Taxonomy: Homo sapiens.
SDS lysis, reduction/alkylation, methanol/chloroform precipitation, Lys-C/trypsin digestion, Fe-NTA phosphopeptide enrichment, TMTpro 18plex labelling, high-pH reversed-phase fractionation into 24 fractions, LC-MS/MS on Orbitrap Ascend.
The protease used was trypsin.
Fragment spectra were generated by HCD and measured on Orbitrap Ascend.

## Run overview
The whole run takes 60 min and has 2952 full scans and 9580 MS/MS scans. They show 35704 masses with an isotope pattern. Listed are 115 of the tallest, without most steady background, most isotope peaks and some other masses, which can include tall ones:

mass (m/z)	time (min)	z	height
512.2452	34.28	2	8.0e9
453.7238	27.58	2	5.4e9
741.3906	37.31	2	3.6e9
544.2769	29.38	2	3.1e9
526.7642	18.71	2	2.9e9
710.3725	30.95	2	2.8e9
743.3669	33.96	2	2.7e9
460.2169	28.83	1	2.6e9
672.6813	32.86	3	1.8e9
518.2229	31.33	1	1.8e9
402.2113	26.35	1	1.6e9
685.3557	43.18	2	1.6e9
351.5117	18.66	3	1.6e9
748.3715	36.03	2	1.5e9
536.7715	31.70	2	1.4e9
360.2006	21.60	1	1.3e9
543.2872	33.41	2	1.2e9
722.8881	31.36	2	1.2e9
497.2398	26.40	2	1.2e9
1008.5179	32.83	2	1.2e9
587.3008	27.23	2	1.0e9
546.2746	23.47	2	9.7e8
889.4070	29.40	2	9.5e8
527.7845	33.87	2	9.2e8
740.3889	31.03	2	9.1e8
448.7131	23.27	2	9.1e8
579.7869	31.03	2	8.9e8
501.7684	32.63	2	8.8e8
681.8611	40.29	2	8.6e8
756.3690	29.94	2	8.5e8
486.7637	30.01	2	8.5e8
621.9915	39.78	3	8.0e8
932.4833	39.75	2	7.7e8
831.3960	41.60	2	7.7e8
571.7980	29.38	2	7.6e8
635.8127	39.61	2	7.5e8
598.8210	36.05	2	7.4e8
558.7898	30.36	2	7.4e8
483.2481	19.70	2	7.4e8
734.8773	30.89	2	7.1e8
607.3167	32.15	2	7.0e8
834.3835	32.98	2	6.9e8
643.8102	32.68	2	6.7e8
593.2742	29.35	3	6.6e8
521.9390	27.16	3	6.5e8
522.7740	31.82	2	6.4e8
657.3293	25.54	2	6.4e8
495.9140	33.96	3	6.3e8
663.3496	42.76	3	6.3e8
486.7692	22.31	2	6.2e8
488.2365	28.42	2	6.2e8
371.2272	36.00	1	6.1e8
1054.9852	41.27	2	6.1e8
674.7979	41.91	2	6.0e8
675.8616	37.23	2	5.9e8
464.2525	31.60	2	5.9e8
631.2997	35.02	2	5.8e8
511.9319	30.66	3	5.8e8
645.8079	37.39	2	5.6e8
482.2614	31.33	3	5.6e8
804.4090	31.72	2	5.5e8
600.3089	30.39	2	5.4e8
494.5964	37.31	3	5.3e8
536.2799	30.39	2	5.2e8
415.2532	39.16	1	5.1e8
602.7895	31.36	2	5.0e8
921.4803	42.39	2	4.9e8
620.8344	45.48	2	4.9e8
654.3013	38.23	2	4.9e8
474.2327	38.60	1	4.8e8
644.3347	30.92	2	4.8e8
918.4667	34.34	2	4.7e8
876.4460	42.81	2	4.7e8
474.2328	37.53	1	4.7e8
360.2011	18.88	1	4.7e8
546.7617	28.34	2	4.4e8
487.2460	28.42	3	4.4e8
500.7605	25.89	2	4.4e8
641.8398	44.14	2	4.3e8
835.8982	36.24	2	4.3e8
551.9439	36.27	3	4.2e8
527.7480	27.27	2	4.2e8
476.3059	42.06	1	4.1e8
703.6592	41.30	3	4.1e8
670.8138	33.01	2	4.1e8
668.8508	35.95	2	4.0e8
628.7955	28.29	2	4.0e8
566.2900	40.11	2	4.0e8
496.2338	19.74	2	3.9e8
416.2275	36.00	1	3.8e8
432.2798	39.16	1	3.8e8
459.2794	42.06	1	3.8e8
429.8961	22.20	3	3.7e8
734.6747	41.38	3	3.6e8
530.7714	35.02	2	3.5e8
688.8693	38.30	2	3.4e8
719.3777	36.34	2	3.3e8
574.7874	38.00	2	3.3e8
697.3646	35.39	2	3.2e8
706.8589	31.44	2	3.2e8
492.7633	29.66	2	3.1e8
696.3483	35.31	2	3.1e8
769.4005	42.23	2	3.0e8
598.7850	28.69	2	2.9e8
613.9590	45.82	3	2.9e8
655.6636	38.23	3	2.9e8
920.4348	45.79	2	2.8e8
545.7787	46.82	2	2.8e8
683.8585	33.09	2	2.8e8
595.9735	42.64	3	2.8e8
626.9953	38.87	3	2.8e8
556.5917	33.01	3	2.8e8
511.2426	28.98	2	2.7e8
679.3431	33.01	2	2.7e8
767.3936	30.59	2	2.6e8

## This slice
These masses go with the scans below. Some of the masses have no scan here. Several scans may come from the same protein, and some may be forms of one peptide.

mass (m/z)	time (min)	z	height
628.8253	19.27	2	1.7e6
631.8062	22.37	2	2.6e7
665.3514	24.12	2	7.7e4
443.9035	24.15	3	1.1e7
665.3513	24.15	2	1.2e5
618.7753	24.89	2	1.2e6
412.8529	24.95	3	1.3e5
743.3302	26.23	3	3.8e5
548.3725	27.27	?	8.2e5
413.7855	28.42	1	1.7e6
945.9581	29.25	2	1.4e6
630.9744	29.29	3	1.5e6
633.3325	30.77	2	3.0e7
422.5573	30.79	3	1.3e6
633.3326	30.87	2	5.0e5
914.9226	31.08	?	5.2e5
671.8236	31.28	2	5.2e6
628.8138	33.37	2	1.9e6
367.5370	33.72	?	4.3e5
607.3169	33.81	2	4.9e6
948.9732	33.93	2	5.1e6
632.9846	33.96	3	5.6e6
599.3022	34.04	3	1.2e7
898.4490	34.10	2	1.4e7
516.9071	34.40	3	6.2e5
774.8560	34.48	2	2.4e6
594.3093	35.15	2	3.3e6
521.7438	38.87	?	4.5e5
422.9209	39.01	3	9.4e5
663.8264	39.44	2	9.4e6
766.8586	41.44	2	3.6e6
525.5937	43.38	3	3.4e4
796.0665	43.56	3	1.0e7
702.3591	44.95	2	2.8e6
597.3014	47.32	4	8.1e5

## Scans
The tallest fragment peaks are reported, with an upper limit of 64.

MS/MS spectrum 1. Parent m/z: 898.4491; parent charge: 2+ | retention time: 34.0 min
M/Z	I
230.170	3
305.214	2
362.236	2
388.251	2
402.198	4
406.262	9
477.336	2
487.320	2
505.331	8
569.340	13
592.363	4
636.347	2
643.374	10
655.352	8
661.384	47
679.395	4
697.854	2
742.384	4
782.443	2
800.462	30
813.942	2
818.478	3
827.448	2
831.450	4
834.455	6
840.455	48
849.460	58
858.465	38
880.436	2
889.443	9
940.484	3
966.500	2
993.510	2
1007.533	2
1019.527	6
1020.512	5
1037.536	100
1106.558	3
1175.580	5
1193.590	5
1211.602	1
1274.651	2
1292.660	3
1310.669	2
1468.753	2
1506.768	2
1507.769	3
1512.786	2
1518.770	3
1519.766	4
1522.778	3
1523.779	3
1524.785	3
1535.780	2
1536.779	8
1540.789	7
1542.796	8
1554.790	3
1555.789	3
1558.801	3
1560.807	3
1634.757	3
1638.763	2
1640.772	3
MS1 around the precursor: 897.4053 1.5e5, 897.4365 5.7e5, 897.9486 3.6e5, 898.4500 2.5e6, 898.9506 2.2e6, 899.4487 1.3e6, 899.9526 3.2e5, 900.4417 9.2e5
Fragment assignments: 305.21: cleaved tag, 402.20: y(5), 406.26: b(1), 477.34: a(2), 487.32: b(2)-H2O, 505.33: b(2), 592.36: b(3), 636.35: internal PPTSPR, 655.35: y(7), 661.38: b(4)-H3PO4, 697.85: b(10) 2+, 742.38: y(8), 849.46: p-H3PO4 2+, 889.44: p-H2O 2+, 940.48: y(10), 1019.53: y(11)-H2O, 1020.51: y(11)-NH3, 1037.54: y(11), 1106.56: y(12)-H3PO4, 1193.59: y(13)-H3PO4, 1292.66: y(14)-H3PO4
Hits:
1. [TMTpro]-TVSS[Phospho]PPTSPRPGSAA: 99%
Protein: Signal recognition particle subunit SRP72 (SRP72, O76094)

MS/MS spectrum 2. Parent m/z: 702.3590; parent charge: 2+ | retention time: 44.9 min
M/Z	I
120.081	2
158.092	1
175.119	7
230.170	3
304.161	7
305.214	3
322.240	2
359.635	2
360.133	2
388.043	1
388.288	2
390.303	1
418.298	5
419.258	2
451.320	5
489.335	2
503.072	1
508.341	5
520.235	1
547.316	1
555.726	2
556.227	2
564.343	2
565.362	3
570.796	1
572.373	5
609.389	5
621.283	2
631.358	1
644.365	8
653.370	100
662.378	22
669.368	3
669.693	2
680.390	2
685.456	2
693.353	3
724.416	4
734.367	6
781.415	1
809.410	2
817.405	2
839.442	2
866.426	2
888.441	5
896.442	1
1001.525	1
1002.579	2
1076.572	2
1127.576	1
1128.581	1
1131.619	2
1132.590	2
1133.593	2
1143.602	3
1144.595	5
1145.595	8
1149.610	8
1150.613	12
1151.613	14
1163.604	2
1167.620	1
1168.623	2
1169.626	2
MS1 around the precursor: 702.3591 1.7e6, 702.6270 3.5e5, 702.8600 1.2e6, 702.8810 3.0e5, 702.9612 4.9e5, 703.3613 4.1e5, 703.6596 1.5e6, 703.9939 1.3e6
Fragment assignments: 158.09: y(1)-NH3, 175.12: y(1), 304.16: y(2), 305.21: cleaved tag, 390.30: a(1), 418.30: b(1), 489.34: b(2), 520.24: y(4), 572.37: b(3)-H3PO4, 621.28: y(5), 653.37: p-H3PO4 2+, 685.46: b(4)-H3PO4, 693.35: p-H2O 2+, 734.37: y(6), 817.41: y(7)-H3PO4, 888.44: y(8)-H3PO4, 1002.58: b(7)-H3PO4, 1131.62: b(8)-H3PO4
Hits:
1. [TMTpro]-IAT[Phospho]LTSEER: 98%
Protein: Actin-associated protein FAM107A (FAM107A, O95990)

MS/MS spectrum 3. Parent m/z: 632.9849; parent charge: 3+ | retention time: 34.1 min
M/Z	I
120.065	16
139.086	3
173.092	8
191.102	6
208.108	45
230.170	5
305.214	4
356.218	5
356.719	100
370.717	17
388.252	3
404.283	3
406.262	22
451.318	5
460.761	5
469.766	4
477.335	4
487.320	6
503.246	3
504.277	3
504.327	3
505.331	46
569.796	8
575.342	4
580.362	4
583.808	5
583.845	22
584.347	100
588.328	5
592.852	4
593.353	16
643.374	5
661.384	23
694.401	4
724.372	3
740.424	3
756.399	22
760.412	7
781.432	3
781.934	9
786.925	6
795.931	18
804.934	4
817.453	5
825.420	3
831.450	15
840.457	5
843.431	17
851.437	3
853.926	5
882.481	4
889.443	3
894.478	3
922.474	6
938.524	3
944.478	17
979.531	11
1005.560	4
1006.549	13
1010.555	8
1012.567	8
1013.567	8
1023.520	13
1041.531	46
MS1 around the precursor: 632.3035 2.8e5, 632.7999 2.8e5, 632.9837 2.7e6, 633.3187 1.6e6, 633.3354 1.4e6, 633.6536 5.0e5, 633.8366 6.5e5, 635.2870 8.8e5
Against scan 1, the neutral mass is about 101.05 Da heavier. The peaks in common include that scan's b(1) and b(2). Moved by the same mass: that scan's y(5) to 503.25 (y(6) here), y(7) to 756.40 (y(8) here), y(8) to 843.43 (y(9) here), y(10) to 1041.53 (y(11) here).
Fragment assignments: 120.07: y(1), 173.09: y(2)-H2O, 191.10: y(2), 305.21: cleaved tag, 406.26: b(1), 477.34: a(2), 487.32: b(2)-H2O, 503.25: y(6), 505.33: b(2), 569.80: y(12) 2+, 661.38: b(4)-H3PO4, 756.40: y(8), 804.93: b(14)-H3PO4 2+, 825.42: y(9)-H2O, 840.46: b(15)-H3PO4 2+, 843.43: y(9), 853.93: b(14) 2+, 889.44: b(15) 2+, 944.48: y(10), 1023.52: y(11)-H2O, 1041.53: y(11)
Hits:
1. [TMTpro]-TVSS[Phospho]PPTSPRPGSAAT: 90%
2. [TMTpro]-TVS[Phospho]SPPTSPRPGSAAT: 10%
Positional isomers that this scan does not fully resolve.
Protein: Signal recognition particle subunit SRP72 (SRP72, O76094)

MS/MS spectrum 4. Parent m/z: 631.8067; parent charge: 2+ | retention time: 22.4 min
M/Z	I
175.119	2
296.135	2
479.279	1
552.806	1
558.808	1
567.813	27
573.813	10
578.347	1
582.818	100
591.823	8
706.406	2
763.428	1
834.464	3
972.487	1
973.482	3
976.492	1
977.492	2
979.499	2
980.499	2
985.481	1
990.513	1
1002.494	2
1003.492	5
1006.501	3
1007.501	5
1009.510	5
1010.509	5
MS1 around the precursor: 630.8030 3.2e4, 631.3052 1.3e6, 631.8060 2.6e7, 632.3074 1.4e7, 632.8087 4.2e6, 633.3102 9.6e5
Fragment assignments: 175.12: y(1), 479.28: b(2), 578.35: b(3), 582.82: p-H3PO4 2+, 706.41: b(4), 763.43: b(5), 834.46: b(6), 990.51: b(8)-H3PO4
Hits:
1. [TMTpro]-SSVQGASS[Phospho]R: 55%
2. [TMTpro]-SSVQGAS[Phospho]SR: 45%
Positional isomers that this scan does not fully resolve.
Protein: BAG family molecular chaperone regulator 3 (BAG3, O95817)

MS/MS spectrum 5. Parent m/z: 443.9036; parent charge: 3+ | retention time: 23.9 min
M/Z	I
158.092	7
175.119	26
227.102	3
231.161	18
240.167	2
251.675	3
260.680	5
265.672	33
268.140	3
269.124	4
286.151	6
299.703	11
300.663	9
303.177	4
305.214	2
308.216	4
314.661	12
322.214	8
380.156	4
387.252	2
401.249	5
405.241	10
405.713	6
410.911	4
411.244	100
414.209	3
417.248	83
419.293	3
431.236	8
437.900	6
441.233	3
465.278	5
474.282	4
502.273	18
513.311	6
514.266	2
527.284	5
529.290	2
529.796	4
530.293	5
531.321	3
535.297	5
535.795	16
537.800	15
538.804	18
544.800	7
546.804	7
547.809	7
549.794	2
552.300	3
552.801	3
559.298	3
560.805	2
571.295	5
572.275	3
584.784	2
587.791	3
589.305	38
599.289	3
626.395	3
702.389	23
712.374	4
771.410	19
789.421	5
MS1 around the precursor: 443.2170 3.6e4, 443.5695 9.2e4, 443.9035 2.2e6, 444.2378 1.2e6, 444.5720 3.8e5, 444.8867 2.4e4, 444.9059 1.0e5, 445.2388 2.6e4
Fragment assignments: 158.09: y(1)-NH3, 175.12: y(1), 231.16: b(1) 2+, 265.67: b(2)-H3PO4 2+, 286.15: y(2)-NH3, 303.18: y(2), 305.21: cleaved tag, 314.66: b(2) 2+, 322.21: b(3)-H3PO4 2+, 401.25: b(5)-H3PO4 2+, 405.71: b(4)-H2O 2+, 411.24: p-H3PO4 3+, 414.21: y(3)-NH3, 431.24: y(3), 437.90: p-H2O 3+, 441.23: b(5)-H2O 2+, 465.28: b(6)-H3PO4 2+, 502.27: y(4), 514.27: b(6) 2+, 571.30: y(5)-H2O, 572.28: y(5)-NH3, 589.31: y(5), 702.39: y(6), 771.41: y(7)-H3PO4
Hits:
1. [TMTpro]-RS[Phospho]ISAQQR: 99%
Protein: Rho guanine nucleotide exchange factor 40 (ARHGEF40, Q8TER5)

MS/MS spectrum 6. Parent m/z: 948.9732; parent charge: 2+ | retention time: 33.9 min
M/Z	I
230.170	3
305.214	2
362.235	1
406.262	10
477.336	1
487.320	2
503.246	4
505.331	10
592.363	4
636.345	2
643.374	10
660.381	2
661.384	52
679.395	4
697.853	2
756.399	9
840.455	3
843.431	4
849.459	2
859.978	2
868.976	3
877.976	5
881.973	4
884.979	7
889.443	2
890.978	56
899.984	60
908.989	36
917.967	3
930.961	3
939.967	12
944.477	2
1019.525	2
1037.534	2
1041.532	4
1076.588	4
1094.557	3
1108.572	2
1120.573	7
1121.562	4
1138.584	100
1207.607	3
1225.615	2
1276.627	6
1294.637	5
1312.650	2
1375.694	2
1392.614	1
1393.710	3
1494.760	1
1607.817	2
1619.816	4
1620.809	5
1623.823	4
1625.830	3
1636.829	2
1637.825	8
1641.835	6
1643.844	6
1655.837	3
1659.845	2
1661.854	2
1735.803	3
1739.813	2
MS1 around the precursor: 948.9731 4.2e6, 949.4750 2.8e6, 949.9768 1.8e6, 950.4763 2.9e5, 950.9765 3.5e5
The same neutral mass as scan 3, in a different charge state and at about the same time. The peaks in common include scan 3's b(1), b(2), b(15) 2+, y(6), y(8), y(9), y(10) and y(11).
Fragment assignments: 305.21: cleaved tag, 406.26: b(1), 477.34: a(2), 487.32: b(2)-H2O, 503.25: y(6), 505.33: b(2), 592.36: b(3), 636.35: internal PPTSPR, 661.38: b(4)-H3PO4, 697.85: b(10) 2+, 756.40: y(8), 840.46: b(15)-H3PO4 2+, 843.43: y(9), 889.44: b(15) 2+, 899.98: p-H3PO4 2+, 939.97: p-H2O 2+, 944.48: y(10), 1041.53: y(11), 1120.57: y(12)-H2O, 1121.56: y(12)-NH3, 1138.58: y(12), 1207.61: y(13)-H3PO4, 1294.64: y(14)-H3PO4, 1392.61: y(14), 1393.71: y(15)-H3PO4
Hits:
1. [TMTpro]-TVSS[Phospho]PPTSPRPGSAAT: 98%
Protein: Signal recognition particle subunit SRP72 (SRP72, O76094)

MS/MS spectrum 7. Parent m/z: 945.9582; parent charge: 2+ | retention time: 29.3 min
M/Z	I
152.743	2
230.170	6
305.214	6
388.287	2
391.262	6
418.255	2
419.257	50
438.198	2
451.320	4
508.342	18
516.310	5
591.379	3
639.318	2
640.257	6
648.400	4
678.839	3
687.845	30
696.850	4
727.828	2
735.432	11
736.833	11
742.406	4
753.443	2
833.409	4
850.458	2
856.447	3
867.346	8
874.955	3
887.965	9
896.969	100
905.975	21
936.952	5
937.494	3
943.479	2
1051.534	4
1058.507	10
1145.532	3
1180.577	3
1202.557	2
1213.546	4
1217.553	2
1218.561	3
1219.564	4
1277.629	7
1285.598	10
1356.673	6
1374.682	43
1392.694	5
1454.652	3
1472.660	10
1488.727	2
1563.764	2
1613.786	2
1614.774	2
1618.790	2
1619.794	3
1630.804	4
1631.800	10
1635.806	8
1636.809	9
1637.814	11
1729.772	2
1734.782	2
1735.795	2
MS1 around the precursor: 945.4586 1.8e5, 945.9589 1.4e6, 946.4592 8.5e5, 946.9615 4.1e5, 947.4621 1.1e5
Fragment assignments: 305.21: cleaved tag, 391.26: a(1), 419.26: b(1), 438.20: internal PPEN, 451.32: y(1), 508.34: y(2), 516.31: b(2), 591.38: y(3)-H3PO4, 639.32: y(10)-H3PO4 2+, 640.26: internal PPENSD, 648.40: y(4)-H3PO4, 687.85: y(11)-H3PO4 2+, 727.83: y(11)-H2O 2+, 735.43: y(5)-H3PO4, 736.83: y(11) 2+, 742.41: b(4), 833.41: y(5), 850.46: y(6)-H3PO4, 856.45: b(5), 896.97: p-H3PO4 2+, 936.95: p-H2O 2+, 937.49: y(7)-H3PO4, 943.48: b(6), 1051.53: y(8)-H3PO4, 1058.51: b(7), 1145.53: b(8), 1180.58: y(9)-H3PO4, 1202.56: b(9), 1277.63: y(10)-H3PO4, 1285.60: b(10)-H3PO4, 1374.68: y(11)-H3PO4, 1454.65: y(11)-H2O, 1472.66: y(11)
Hits:
1. [TMTpro]-NPPENSDSGT[Phospho]GK[TMTpro]: 98%
Protein: Eukaryotic translation initiation factor 5 (EIF5, P55010)

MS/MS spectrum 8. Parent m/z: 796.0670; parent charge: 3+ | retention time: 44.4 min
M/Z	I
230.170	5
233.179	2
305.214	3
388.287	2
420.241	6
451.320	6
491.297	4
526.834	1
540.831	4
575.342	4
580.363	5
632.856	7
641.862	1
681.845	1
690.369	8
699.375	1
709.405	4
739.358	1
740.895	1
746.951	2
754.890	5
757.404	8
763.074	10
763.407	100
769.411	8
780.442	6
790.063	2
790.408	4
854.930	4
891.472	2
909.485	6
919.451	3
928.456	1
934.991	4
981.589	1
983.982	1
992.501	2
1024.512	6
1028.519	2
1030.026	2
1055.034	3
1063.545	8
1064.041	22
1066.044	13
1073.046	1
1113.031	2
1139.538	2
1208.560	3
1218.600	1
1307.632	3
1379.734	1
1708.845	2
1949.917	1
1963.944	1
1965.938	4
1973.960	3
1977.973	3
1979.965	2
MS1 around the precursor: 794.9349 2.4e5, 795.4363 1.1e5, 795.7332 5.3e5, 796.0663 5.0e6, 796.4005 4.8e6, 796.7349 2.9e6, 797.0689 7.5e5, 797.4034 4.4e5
Fragment assignments: 305.21: cleaved tag, 420.24: b(1), 451.32: y(1), 491.30: b(3) 2+, 540.83: b(4) 2+, 575.34: b(5)-H3PO4 2+, 580.36: y(2), 632.86: b(6)-H3PO4 2+, 681.85: b(6) 2+, 690.37: b(7)-H3PO4 2+, 709.41: y(3), 739.36: b(7) 2+, 754.89: b(8)-H3PO4 2+, 763.41: p-H3PO4 3+, 780.44: y(4), 790.06: p-H2O 3+, 790.41: b(9)-H3PO4 2+, 854.93: b(10)-H3PO4 2+, 891.47: y(5)-H2O, 909.49: y(5), 919.45: b(11)-H3PO4 2+, 934.99: y(11)-H3PO4 2+, 981.59: b(3), 983.98: y(11) 2+, 1024.51: y(6), 1139.54: y(7), 1208.56: y(8)-H3PO4, 1307.63: y(9)-H3PO4, 1379.73: b(7)-H3PO4, 1708.85: b(10)-H3PO4, 1949.92: y(11)-NH3
Hits:
1. [TMTpro]-DK[TMTpro]EVS[Phospho]DDEAEEK[TMTpro]: 99%
Protein: Heat shock protein HSP 90-alpha (HSP90AA1, P07900)

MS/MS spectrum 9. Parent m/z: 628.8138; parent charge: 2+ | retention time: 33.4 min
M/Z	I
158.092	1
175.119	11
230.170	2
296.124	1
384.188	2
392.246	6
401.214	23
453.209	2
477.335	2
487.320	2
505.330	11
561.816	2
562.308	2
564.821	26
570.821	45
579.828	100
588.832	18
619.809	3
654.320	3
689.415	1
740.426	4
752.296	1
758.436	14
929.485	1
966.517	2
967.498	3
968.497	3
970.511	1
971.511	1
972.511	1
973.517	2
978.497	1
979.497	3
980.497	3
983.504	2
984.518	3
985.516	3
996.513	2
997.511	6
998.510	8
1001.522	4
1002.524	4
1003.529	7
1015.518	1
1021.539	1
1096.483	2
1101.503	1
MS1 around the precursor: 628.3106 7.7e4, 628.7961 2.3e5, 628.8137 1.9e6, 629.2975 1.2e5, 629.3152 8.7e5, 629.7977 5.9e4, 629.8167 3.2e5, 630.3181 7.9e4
Fragment assignments: 158.09: y(1)-NH3, 175.12: y(1), 384.19: y(3)-NH3, 392.25: b(1), 401.21: y(3), 477.34: a(2), 487.32: b(2)-H2O, 505.33: b(2), 579.83: p-H3PO4 2+, 619.81: p-H2O 2+, 654.32: y(6)-H3PO4, 689.42: b(4), 752.30: y(6), 758.44: b(5)-H3PO4
Hits:
1. [TMTpro]-SLPSS[Phospho]PER: 99%
Protein: Protein phosphatase 1 regulatory subunit 3D (PPP1R3D, O95685)

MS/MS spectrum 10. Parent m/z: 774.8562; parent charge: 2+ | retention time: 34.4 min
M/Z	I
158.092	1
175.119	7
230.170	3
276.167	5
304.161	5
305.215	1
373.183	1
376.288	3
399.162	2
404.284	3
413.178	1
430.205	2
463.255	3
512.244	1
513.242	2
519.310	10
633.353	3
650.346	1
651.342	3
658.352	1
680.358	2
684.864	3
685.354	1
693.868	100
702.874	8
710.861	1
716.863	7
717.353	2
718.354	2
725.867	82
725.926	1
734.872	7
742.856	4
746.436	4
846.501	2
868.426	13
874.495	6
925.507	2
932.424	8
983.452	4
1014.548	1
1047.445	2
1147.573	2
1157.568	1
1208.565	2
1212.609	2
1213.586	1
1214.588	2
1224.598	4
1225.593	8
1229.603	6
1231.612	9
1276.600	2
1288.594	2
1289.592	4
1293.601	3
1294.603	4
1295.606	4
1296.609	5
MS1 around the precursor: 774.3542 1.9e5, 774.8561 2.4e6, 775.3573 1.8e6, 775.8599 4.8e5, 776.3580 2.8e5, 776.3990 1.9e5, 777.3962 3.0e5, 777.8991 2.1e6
Fragment assignments: 158.09: y(1)-NH3, 175.12: y(1), 304.16: y(2), 305.22: cleaved tag, 373.18: y(3)-H3PO4, 376.29: a(1), 404.28: b(1), 430.21: y(4)-H3PO4, 519.31: b(2), 633.35: b(4), 725.87: p-H3PO4 2+, 742.86: p-CH4SO 2+, 746.44: b(5), 846.50: a(6), 874.50: b(6), 932.42: y(9)-H3PO4, 1014.55: b(8)-CH4SO, 1047.45: y(10)-H3PO4, 1147.57: b(9)-H3PO4
Hits:
1. [TMTpro]-VDGGLQM[Oxidation]GS[Phospho]ER: 99%
Protein: Isoform 5 of Regulator of G-protein signaling 20 (RGS20, O76081-6)

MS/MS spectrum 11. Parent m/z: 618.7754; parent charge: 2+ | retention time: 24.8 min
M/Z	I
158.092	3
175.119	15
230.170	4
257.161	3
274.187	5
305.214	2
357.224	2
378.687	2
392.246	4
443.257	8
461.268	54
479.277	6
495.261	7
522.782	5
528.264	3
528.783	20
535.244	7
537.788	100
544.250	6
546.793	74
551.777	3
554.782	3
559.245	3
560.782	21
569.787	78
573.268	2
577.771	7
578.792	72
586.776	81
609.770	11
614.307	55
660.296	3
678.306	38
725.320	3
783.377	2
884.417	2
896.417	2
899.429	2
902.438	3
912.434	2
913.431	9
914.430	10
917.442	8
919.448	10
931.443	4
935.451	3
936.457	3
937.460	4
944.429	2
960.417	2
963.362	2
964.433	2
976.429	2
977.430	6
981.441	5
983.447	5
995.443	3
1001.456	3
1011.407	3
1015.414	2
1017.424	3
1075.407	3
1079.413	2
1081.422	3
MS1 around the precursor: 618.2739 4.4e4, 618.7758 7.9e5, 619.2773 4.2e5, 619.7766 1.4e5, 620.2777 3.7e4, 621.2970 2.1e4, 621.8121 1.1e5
Fragment assignments: 158.09: y(1)-NH3, 175.12: y(1), 257.16: y(2)-NH3, 274.19: y(2), 305.21: cleaved tag, 357.22: y(3)-CH4SO, 392.25: b(1), 461.27: b(2)-H3PO4, 559.25: b(2), 569.79: p-H3PO4 2+, 586.78: p-CH4SO 2+, 609.77: p-H2O 2+, 614.31: y(5)-CH4SO, 678.31: y(5), 963.36: b(5)
Hits:
1. [TMTpro]-SS[Phospho]PC[Carbamidomethyl]M[Oxidation]VR: 98%
Protein: E3 ubiquitin-protein ligase CBL-B (CBLB, Q13191)

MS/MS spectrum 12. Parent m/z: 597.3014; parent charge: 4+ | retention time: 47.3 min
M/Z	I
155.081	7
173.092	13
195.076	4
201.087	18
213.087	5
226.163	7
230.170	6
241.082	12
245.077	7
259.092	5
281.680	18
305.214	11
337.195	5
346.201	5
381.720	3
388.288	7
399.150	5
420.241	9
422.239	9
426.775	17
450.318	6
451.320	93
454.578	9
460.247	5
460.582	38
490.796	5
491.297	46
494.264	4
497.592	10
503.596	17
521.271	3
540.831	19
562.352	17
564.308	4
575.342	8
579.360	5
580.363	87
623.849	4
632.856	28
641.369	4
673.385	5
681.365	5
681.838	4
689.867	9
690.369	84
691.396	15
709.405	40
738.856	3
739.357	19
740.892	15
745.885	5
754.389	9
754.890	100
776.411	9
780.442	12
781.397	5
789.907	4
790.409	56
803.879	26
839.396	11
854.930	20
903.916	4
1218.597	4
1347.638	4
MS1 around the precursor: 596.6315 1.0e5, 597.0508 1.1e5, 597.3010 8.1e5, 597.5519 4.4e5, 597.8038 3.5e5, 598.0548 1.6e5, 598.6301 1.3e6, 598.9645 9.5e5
Same neutral mass as scan 8, in a different charge state, but 3 min later. The peaks in common include that scan's b(3) 2+, b(4) 2+, b(6) 2+, b(7) 2+, y(1), y(2), y(3) and y(4).
Fragment assignments: 173.09: internal EA-CO, 201.09: internal EA, 226.16: y(1) 2+, 241.08: internal EE-H2O, 245.08: internal DE, 259.09: internal EE, 281.68: y(2)-H2O 2+, 305.21: cleaved tag, 346.20: y(3)-H2O 2+, 381.72: y(4)-H2O 2+, 420.24: b(1), 426.78: b(2) 2+, 451.32: y(1), 491.30: b(3) 2+, 540.83: b(4) 2+, 562.35: y(2)-H2O, 575.34: b(5)-H3PO4 2+, 580.36: y(2), 632.86: b(6)-H3PO4 2+, 681.84: b(6) 2+, 690.37: b(7)-H3PO4 2+, 691.40: y(3)-H2O, 709.41: y(3), 739.36: b(7) 2+, 754.89: b(8)-H3PO4 2+, 780.44: y(4), 790.41: b(9)-H3PO4 2+, 803.88: b(8) 2+, 839.40: b(9) 2+, 854.93: b(10)-H3PO4 2+, 903.92: b(10) 2+
Hits:
1. [TMTpro]-DK[TMTpro]EVS[Phospho]DDEAEEK[TMTpro]: 99%
Protein: Heat shock protein HSP 90-alpha (HSP90AA1, P07900)

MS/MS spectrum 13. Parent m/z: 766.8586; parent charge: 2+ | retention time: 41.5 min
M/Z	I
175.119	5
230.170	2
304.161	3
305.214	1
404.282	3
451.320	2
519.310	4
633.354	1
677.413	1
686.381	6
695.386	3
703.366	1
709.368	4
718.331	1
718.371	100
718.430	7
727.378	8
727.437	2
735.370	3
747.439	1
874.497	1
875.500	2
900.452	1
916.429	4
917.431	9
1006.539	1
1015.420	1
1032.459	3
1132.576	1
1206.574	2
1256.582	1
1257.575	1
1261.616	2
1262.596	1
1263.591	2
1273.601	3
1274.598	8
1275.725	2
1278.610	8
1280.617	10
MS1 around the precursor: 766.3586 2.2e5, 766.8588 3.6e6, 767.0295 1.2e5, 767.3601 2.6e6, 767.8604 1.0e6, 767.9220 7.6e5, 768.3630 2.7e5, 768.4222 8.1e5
Relative to scan 10, this peptide measures about 16.00 Da lighter. The peaks in common include that scan's b(1), b(2), b(4), b(6), y(1) and y(2).
Fragment assignments: 175.12: y(1), 304.16: y(2), 305.21: cleaved tag, 404.28: b(1), 519.31: b(2), 633.35: b(4), 874.50: b(6), 916.43: y(9)-H3PO4
Hits:
1. [TMTpro]-VDGGLQMGS[Phospho]ER: 90%
Protein: Isoform 5 of Regulator of G-protein signaling 20 (RGS20, O76081-6)

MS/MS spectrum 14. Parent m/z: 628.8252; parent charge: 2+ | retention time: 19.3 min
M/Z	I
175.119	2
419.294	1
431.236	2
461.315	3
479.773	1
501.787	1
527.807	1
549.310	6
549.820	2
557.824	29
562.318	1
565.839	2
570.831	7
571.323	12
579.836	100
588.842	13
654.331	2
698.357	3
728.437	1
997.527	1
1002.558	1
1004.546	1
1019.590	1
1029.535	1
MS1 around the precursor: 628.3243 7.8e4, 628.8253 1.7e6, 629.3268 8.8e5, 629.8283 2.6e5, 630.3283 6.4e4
Fragment assignments: 175.12: y(1), 431.24: y(4), 461.32: b(1), 579.84: p-H3PO4 2+, 698.36: y(7)-H3PO4, 728.44: b(4)-H3PO4
Hits:
1. [TMTpro]-RPTS[Phospho]AQGR: 70%
2. [TMTpro]-RPT[Phospho]SAQGR: 20%
Positional isomers that this scan does not fully resolve.
Protein: Enkurin domain-containing protein 1 (ENKD1, Q9H0I2)

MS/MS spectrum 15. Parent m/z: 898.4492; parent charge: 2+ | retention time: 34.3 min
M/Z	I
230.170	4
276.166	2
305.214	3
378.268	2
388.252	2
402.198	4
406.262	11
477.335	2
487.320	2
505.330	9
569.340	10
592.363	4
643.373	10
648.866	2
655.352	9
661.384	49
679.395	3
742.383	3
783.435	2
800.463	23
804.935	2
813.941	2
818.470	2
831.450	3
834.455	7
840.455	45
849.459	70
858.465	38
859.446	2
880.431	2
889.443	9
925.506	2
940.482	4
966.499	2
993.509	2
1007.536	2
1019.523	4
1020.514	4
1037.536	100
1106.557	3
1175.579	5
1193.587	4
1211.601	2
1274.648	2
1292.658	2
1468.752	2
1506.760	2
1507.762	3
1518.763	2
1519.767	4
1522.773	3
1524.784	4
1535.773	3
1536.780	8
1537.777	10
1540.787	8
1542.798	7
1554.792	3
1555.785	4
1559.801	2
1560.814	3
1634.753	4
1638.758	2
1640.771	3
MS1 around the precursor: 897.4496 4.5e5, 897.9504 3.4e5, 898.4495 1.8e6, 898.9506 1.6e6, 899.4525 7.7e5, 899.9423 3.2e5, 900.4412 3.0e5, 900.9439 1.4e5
Same precursor as scan 1 and at about the same time. The peaks in common include scan 1's b(1), b(2), b(3), y(5), y(7), y(8), y(10) and y(11).
Fragment assignments: 305.21: cleaved tag, 378.27: a(1), 402.20: y(5), 406.26: b(1), 477.34: a(2), 487.32: b(2)-H2O, 505.33: b(2), 592.36: b(3), 648.87: b(10)-H3PO4 2+, 655.35: y(7), 661.38: b(4)-H3PO4, 742.38: y(8), 804.94: b(14)-H3PO4 2+, 849.46: p-H3PO4 2+, 889.44: p-H2O 2+, 940.48: y(10), 1019.52: y(11)-H2O, 1020.51: y(11)-NH3, 1037.54: y(11), 1106.56: y(12)-H3PO4, 1193.59: y(13)-H3PO4, 1292.66: y(14)-H3PO4
Hits:
1. [TMTpro]-TVSS[Phospho]PPTSPRPGSAA: 99%
Protein: Signal recognition particle subunit SRP72 (SRP72, O76094)

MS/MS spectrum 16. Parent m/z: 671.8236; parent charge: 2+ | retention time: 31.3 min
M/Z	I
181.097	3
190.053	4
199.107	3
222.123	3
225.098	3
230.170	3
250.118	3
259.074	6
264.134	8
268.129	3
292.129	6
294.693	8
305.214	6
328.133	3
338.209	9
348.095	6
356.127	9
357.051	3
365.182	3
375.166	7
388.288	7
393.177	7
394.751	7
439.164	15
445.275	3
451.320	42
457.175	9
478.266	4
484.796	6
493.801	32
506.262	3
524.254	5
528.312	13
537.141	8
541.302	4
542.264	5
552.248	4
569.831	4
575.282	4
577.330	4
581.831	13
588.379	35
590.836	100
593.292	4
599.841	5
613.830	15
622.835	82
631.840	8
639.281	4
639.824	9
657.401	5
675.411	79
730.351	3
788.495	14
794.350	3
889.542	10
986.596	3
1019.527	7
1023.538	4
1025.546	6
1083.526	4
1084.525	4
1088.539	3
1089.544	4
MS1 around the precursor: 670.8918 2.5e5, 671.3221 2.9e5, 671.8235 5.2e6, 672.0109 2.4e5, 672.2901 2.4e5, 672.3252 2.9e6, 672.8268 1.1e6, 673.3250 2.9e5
Fragment assignments: 181.10: internal PT-H2O, 190.05: b(1), 199.11: internal PT, 225.10: internal SH, 259.07: b(2)-H3PO4, 305.21: cleaved tag, 356.13: b(3)-H3PO4, 357.05: b(2), 394.75: y(4) 2+, 445.28: y(5) 2+, 451.32: y(1), 457.18: b(4)-H3PO4, 484.80: y(6)-H2O 2+, 493.80: y(6) 2+, 528.31: y(7)-H3PO4 2+, 537.14: b(4)-H2O, 588.38: y(2), 622.84: p-H3PO4 2+, 639.82: p-CH4SO 2+, 657.40: y(3)-H2O, 675.41: y(3), 788.50: y(4), 794.35: b(7)-H3PO4, 889.54: y(5), 986.60: y(6)
Hits:
1. [Acetyl]-M[Oxidation]S[Phospho]PTISHK[TMTpro]: 99%
Protein: Acetyl-coenzyme A transporter 1 (SLC33A1, O00400)

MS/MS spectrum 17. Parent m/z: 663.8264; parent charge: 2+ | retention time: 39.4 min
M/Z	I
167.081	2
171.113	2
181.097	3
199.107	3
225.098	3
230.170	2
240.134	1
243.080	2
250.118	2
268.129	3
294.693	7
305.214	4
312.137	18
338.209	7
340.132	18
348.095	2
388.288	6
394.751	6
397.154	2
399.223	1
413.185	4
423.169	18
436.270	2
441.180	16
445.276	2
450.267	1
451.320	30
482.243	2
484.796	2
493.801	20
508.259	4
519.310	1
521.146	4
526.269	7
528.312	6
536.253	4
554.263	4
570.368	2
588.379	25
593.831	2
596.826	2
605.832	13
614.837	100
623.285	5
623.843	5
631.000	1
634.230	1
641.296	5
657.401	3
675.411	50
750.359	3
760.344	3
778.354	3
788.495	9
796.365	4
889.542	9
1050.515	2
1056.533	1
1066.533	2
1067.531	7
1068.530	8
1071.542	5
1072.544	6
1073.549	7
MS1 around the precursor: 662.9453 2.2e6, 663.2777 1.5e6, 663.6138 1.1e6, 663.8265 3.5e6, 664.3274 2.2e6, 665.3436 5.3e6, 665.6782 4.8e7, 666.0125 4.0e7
Relative to scan 16, the neutral mass is about 15.99 Da lighter. Recurring here: scan 16's y(1), y(2), y(3), y(4), y(4) 2+, y(5), y(5) 2+ and y(6) 2+.
Fragment assignments: 171.11: internal PT-CO, 181.10: internal PT-H2O, 199.11: internal PT, 225.10: internal SH, 243.08: b(2)-H3PO4, 305.21: cleaved tag, 340.13: b(3)-H3PO4, 394.75: y(4) 2+, 399.22: internal PTIS, 436.27: y(5)-H2O 2+, 441.18: b(4)-H3PO4, 445.28: y(5) 2+, 451.32: y(1), 484.80: y(6)-H2O 2+, 493.80: y(6) 2+, 521.15: b(4)-H2O, 528.31: y(7)-H3PO4 2+, 554.26: b(5)-H3PO4, 570.37: y(2)-H2O, 588.38: y(2), 614.84: p-H3PO4 2+, 634.23: b(5)-H2O, 641.30: b(6)-H3PO4, 657.40: y(3)-H2O, 675.41: y(3), 778.35: b(7)-H3PO4, 788.50: y(4), 889.54: y(5)
Hits:
1. [Acetyl]-MS[Phospho]PTISHK[TMTpro]: 99%
Protein: Acetyl-coenzyme A transporter 1 (SLC33A1, O00400)

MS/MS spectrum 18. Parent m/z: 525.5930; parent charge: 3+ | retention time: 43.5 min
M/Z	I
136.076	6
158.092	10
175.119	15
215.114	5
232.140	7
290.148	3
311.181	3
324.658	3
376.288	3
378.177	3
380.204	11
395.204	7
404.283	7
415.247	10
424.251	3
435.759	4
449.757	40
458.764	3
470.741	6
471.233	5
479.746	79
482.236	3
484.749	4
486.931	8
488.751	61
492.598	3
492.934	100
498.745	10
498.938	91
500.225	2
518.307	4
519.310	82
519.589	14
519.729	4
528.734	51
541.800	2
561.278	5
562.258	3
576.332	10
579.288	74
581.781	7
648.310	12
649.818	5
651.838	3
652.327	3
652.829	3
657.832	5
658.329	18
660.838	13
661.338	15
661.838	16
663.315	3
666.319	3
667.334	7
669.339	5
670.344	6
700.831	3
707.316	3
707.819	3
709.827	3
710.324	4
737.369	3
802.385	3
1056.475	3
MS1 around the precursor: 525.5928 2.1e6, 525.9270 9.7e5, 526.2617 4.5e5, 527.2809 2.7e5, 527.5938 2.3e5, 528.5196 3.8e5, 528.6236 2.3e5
Fragment assignments: 136.08: imm. Y, 158.09: y(1)-NH3, 175.12: y(1), 215.11: y(2)-NH3, 232.14: y(2), 290.15: y(5) 2+, 311.18: internal GPR, 324.66: y(6)-H3PO4 2+, 376.29: a(1), 378.18: y(3)-NH3, 395.20: y(3), 404.28: b(1), 415.25: b(5) 2+, 449.76: b(6)-H3PO4 2+, 479.75: y(9)-H3PO4 2+, 482.24: y(4), 492.93: p-H3PO4 3+, 498.75: b(6) 2+, 500.23: y(8) 2+, 519.31: b(2), 519.59: p-H2O 3+, 519.73: y(9)-H2O 2+, 528.73: y(9) 2+, 541.80: b(8)-H3PO4 2+, 561.28: y(5)-H2O, 562.26: y(5)-NH3, 576.33: b(3), 579.29: y(5), 581.78: b(8)-H2O 2+, 648.31: y(6)-H3PO4, 651.84: b(10)-H3PO4 2+, 663.32: b(9)-H2O 2+, 700.83: b(10) 2+
Hits:
1. [TMTpro]-VDGPRS[Phospho]PSYGR: 99%
Protein: Serine/arginine-rich splicing factor 1 (SRSF1, Q07955)

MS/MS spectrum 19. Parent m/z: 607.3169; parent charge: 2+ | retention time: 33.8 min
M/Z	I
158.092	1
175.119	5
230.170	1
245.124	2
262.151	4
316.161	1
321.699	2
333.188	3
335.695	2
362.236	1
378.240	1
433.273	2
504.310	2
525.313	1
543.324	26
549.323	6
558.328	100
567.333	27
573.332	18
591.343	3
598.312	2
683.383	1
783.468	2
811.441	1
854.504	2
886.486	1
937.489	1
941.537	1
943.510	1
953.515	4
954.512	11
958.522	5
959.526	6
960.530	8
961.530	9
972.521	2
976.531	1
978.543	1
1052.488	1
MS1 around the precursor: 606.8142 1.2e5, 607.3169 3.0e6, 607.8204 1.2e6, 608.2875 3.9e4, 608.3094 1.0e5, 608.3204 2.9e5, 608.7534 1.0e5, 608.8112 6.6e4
Fragment assignments: 158.09: y(1)-NH3, 175.12: y(1), 245.12: y(2)-NH3, 262.15: y(2), 316.16: y(3)-NH3, 333.19: y(3), 362.24: b(1), 433.27: b(2), 504.31: b(3), 525.31: y(5)-H2O, 543.32: y(5), 558.33: p-H3PO4 2+, 573.33: b(4)-H3PO4, 598.31: p-H2O 2+, 683.38: y(7)-H3PO4, 783.47: b(6)-H3PO4, 854.50: b(7)-H3PO4, 941.54: b(8)-H3PO4
Hits:
1. [TMTpro]-GAAS[Phospho]PLASR: 99%
Protein: Protocadherin gamma-C3 (PCDHGC3, Q9UN70)

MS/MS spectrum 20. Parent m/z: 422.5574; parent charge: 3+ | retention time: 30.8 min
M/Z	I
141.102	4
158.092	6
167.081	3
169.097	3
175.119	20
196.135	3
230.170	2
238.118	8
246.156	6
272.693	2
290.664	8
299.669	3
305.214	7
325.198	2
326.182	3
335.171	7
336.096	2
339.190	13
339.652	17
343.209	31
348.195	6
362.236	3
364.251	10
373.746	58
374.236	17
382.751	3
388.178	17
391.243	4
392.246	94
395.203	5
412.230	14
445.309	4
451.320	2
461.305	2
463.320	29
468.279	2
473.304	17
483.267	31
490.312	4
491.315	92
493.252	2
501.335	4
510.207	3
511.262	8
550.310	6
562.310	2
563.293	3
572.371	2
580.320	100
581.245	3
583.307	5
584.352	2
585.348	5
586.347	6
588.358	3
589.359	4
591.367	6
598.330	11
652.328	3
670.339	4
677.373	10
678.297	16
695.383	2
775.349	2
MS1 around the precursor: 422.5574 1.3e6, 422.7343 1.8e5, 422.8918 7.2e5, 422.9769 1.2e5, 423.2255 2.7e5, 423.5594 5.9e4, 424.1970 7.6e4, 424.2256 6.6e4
Fragment assignments: 141.10: internal PA-CO, 158.09: y(1)-NH3, 169.10: internal PA, 175.12: y(1), 246.16: y(2), 290.66: y(6)-H3PO4 2+, 305.21: cleaved tag, 325.20: y(3)-H2O, 326.18: y(3)-NH3, 336.10: internal PAS[Phospho], 339.19: y(7)-H3PO4 2+, 339.65: y(6) 2+, 343.21: y(3), 364.25: a(1), 388.18: y(7) 2+, 392.25: b(1), 412.23: y(4)-H3PO4, 463.32: a(2), 473.30: b(2)-H2O, 483.27: y(5)-H3PO4, 491.32: b(2), 510.21: y(4), 580.32: y(6)-H3PO4, 581.25: y(5), 677.37: y(7)-H3PO4, 678.30: y(6), 775.35: y(7)
Hits:
1. [TMTpro]-SVPPAS[Phospho]PAR: 99%
Protein: Scavenger receptor class F member 2 (SCARF2, Q96GP6)

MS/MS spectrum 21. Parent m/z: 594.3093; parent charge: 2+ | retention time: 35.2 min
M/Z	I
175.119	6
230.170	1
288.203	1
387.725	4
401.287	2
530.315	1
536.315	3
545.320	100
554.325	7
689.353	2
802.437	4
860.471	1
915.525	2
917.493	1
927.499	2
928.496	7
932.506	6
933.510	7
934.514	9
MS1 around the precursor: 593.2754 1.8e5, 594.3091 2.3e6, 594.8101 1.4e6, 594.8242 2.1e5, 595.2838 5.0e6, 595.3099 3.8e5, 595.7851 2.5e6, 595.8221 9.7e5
Fragment assignments: 175.12: y(1), 288.20: y(2), 401.29: y(3), 545.32: p-H3PO4 2+, 689.35: b(5)-H3PO4, 802.44: b(6)-H3PO4, 915.53: b(7)-H3PO4
Hits:
1. [TMTpro]-GNS[Phospho]GSLIR: 35%
2. [TMTpro]-GNSGS[Phospho]LIR: 30%
Positional isomers that this scan does not fully resolve.
Protein: E3 ubiquitin-protein ligase HERC2 (HERC2, O95714), if the peptide is right

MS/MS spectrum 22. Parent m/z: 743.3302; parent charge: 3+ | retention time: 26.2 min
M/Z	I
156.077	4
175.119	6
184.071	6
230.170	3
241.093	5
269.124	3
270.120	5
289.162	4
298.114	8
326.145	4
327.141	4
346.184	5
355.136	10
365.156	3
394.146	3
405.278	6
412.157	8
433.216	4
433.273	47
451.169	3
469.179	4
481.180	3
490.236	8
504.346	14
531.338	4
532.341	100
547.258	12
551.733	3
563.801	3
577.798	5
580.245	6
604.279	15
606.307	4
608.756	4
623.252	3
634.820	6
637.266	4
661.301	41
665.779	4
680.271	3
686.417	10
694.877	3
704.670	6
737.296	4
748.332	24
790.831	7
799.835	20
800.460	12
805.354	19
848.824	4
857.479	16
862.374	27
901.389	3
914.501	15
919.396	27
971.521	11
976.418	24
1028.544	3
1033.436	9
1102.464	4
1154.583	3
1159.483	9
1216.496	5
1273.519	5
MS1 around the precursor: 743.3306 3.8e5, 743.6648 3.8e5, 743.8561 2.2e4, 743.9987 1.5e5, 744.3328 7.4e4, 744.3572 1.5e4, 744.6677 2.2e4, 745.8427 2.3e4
Fragment assignments: 175.12: y(1), 269.12: internal PGGG, 289.16: y(3), 326.15: internal PGGGG, 346.18: y(4), 405.28: a(1), 433.22: y(5), 433.27: b(1), 490.24: y(6), 504.35: a(2), 532.34: b(2), 547.26: y(7), 551.73: y(16)-H3PO4 2+, 580.25: y(17)-H3PO4 2+, 604.28: y(8), 608.76: y(18)-H3PO4 2+, 637.27: y(19)-H3PO4 2+, 661.30: y(9), 665.78: y(20)-H3PO4 2+, 686.42: b(4), 748.33: y(10), 799.84: y(24)-H3PO4 2+, 800.46: b(6), 805.35: y(11), 848.82: y(24) 2+, 857.48: b(7), 862.37: y(12), 901.39: y(13)-H2O, 914.50: b(8), 919.40: y(13), 971.52: b(9), 976.42: y(14), 1028.54: b(10), 1033.44: y(15), 1102.46: y(16)-H3PO4, 1154.58: b(12)-H3PO4, 1159.48: y(17)-H3PO4, 1216.50: y(18)-H3PO4, 1273.52: y(19)-H3PO4
Hits:
1. [TMTpro]-QVPGGGGGGGS[Phospho]GGGGGSGGGGSGGGR: 99%
Protein: Signal recognition particle subunit SRP68 (SRP68, Q9UHB9)

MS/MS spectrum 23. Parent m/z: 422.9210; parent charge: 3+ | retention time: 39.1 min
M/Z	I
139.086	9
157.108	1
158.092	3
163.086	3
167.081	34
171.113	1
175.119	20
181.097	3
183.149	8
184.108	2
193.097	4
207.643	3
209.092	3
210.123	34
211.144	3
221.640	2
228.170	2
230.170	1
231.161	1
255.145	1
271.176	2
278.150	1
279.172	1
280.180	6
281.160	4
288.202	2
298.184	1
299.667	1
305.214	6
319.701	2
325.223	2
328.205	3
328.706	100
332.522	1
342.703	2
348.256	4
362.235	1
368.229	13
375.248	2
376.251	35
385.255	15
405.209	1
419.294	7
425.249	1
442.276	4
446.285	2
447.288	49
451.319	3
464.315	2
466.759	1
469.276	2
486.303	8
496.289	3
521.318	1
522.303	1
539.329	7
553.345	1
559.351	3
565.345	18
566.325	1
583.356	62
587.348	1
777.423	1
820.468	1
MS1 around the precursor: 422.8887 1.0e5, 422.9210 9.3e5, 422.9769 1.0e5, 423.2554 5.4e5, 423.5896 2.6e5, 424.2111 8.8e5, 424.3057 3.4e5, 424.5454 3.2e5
Fragment assignments: 139.09: internal S[Dehydrated]P-CO, 157.11: y(1)-H2O, 158.09: y(1)-NH3, 167.08: internal S[Dehydrated]P, 175.12: y(1), 183.15: internal PI-CO, 211.14: internal PI, 271.18: y(2)-NH3, 288.20: y(2), 305.21: cleaved tag, 348.26: a(1), 368.23: y(3)-NH3, 376.25: b(1), 385.26: y(3), 419.29: a(2), 447.29: b(2), 469.28: y(4)-NH3, 486.30: y(4), 559.35: a(4), 565.35: y(5)-H2O, 566.33: y(5)-NH3, 583.36: y(5), 587.35: b(4), 820.47: y(8)
Hits:
1. [TMTpro]-AAAS[Dehydrated]PPTPIR: 85%
Protein: Isoform A of Proline/serine-rich coiled-coil protein 1 (PSRC1, Q6PGN9-2)

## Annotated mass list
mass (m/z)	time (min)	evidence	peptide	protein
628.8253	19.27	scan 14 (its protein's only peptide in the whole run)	[TMTpro]-RPTS[Phospho]AQGR (site uncertain)	ENKD1 (rests on one peptide)
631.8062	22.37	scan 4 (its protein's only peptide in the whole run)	[TMTpro]-SSVQGASS[Phospho]R (site uncertain)	BAG3 (rests on one peptide)
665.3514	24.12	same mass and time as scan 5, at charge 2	[TMTpro]-RS[Phospho]ISAQQR	ARHGEF40
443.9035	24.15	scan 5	[TMTpro]-RS[Phospho]ISAQQR	ARHGEF40
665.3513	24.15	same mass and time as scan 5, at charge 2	[TMTpro]-RS[Phospho]ISAQQR	ARHGEF40
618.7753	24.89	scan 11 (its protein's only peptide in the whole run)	[TMTpro]-SS[Phospho]PC[Carbamidomethyl]M[Oxidation]VR	CBLB (rests on one peptide)
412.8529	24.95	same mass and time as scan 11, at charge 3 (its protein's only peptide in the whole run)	[TMTpro]-SS[Phospho]PC[Carbamidomethyl]M[Oxidation]VR	CBLB (rests on one peptide)
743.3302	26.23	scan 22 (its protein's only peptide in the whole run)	[TMTpro]-QVPGGGGGGGS[Phospho]GGGGGSGGGGSGGGR	SRP68 (rests on one peptide)
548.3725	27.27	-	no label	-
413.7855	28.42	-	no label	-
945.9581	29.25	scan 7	[TMTpro]-NPPENSDSGT[Phospho]GK[TMTpro]	EIF5
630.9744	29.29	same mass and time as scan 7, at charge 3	[TMTpro]-NPPENSDSGT[Phospho]GK[TMTpro]	EIF5
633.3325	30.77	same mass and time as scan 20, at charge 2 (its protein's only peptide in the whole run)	[TMTpro]-SVPPAS[Phospho]PAR	SCARF2 (rests on one peptide)
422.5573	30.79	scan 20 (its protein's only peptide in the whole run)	[TMTpro]-SVPPAS[Phospho]PAR	SCARF2 (rests on one peptide)
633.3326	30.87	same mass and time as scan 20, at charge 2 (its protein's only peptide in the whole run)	[TMTpro]-SVPPAS[Phospho]PAR	SCARF2 (rests on one peptide)
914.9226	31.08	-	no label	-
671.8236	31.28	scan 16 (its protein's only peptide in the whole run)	[Acetyl]-M[Oxidation]S[Phospho]PTISHK[TMTpro]	SLC33A1 (rests on one peptide)
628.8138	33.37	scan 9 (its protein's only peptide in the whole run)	[TMTpro]-SLPSS[Phospho]PER	PPP1R3D (rests on one peptide)
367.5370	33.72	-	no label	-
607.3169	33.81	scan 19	[TMTpro]-GAAS[Phospho]PLASR	PCDHGC3
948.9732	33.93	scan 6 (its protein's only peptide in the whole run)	[TMTpro]-TVSS[Phospho]PPTSPRPGSAAT	SRP72 (rests on one peptide)
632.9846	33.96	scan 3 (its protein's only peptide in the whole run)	[TMTpro]-TVSS[Phospho]PPTSPRPGSAAT (site uncertain)	SRP72 (rests on one peptide)
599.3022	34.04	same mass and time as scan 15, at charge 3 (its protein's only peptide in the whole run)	[TMTpro]-TVSS[Phospho]PPTSPRPGSAA	SRP72 (rests on one peptide)
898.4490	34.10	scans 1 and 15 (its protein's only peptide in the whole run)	[TMTpro]-TVSS[Phospho]PPTSPRPGSAA	SRP72 (rests on one peptide)
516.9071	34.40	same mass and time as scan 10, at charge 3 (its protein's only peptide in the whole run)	[TMTpro]-VDGGLQM[Oxidation]GS[Phospho]ER	RGS20 (rests on one peptide)
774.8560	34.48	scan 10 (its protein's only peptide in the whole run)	[TMTpro]-VDGGLQM[Oxidation]GS[Phospho]ER	RGS20 (rests on one peptide)
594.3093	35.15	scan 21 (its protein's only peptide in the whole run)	[TMTpro]-GNS[Phospho]GSLIR (only a guess)	HERC2, if the peptide is right (rests on one peptide)
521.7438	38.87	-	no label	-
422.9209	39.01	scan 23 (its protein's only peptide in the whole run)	[TMTpro]-AAAS[Dehydrated]PPTPIR	PSRC1 (rests on one peptide)
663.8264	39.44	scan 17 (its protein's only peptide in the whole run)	[Acetyl]-MS[Phospho]PTISHK[TMTpro]	SLC33A1 (rests on one peptide)
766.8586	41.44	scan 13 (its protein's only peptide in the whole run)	[TMTpro]-VDGGLQMGS[Phospho]ER	RGS20 (rests on one peptide)
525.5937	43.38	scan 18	[TMTpro]-VDGPRS[Phospho]PSYGR	SRSF1
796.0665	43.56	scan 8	[TMTpro]-DK[TMTpro]EVS[Phospho]DDEAEEK[TMTpro]	HSP90AA1
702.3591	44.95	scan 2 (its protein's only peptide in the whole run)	[TMTpro]-IAT[Phospho]LTSEER	FAM107A (rests on one peptide)
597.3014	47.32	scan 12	[TMTpro]-DK[TMTpro]EVS[Phospho]DDEAEEK[TMTpro]	HSP90AA1

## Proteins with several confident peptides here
- Scans 1, 3, 6 and 15: 2 peptides of Signal recognition particle subunit SRP72 (SRP72, O76094). These scans cover residues 618-633 of its 671 residues.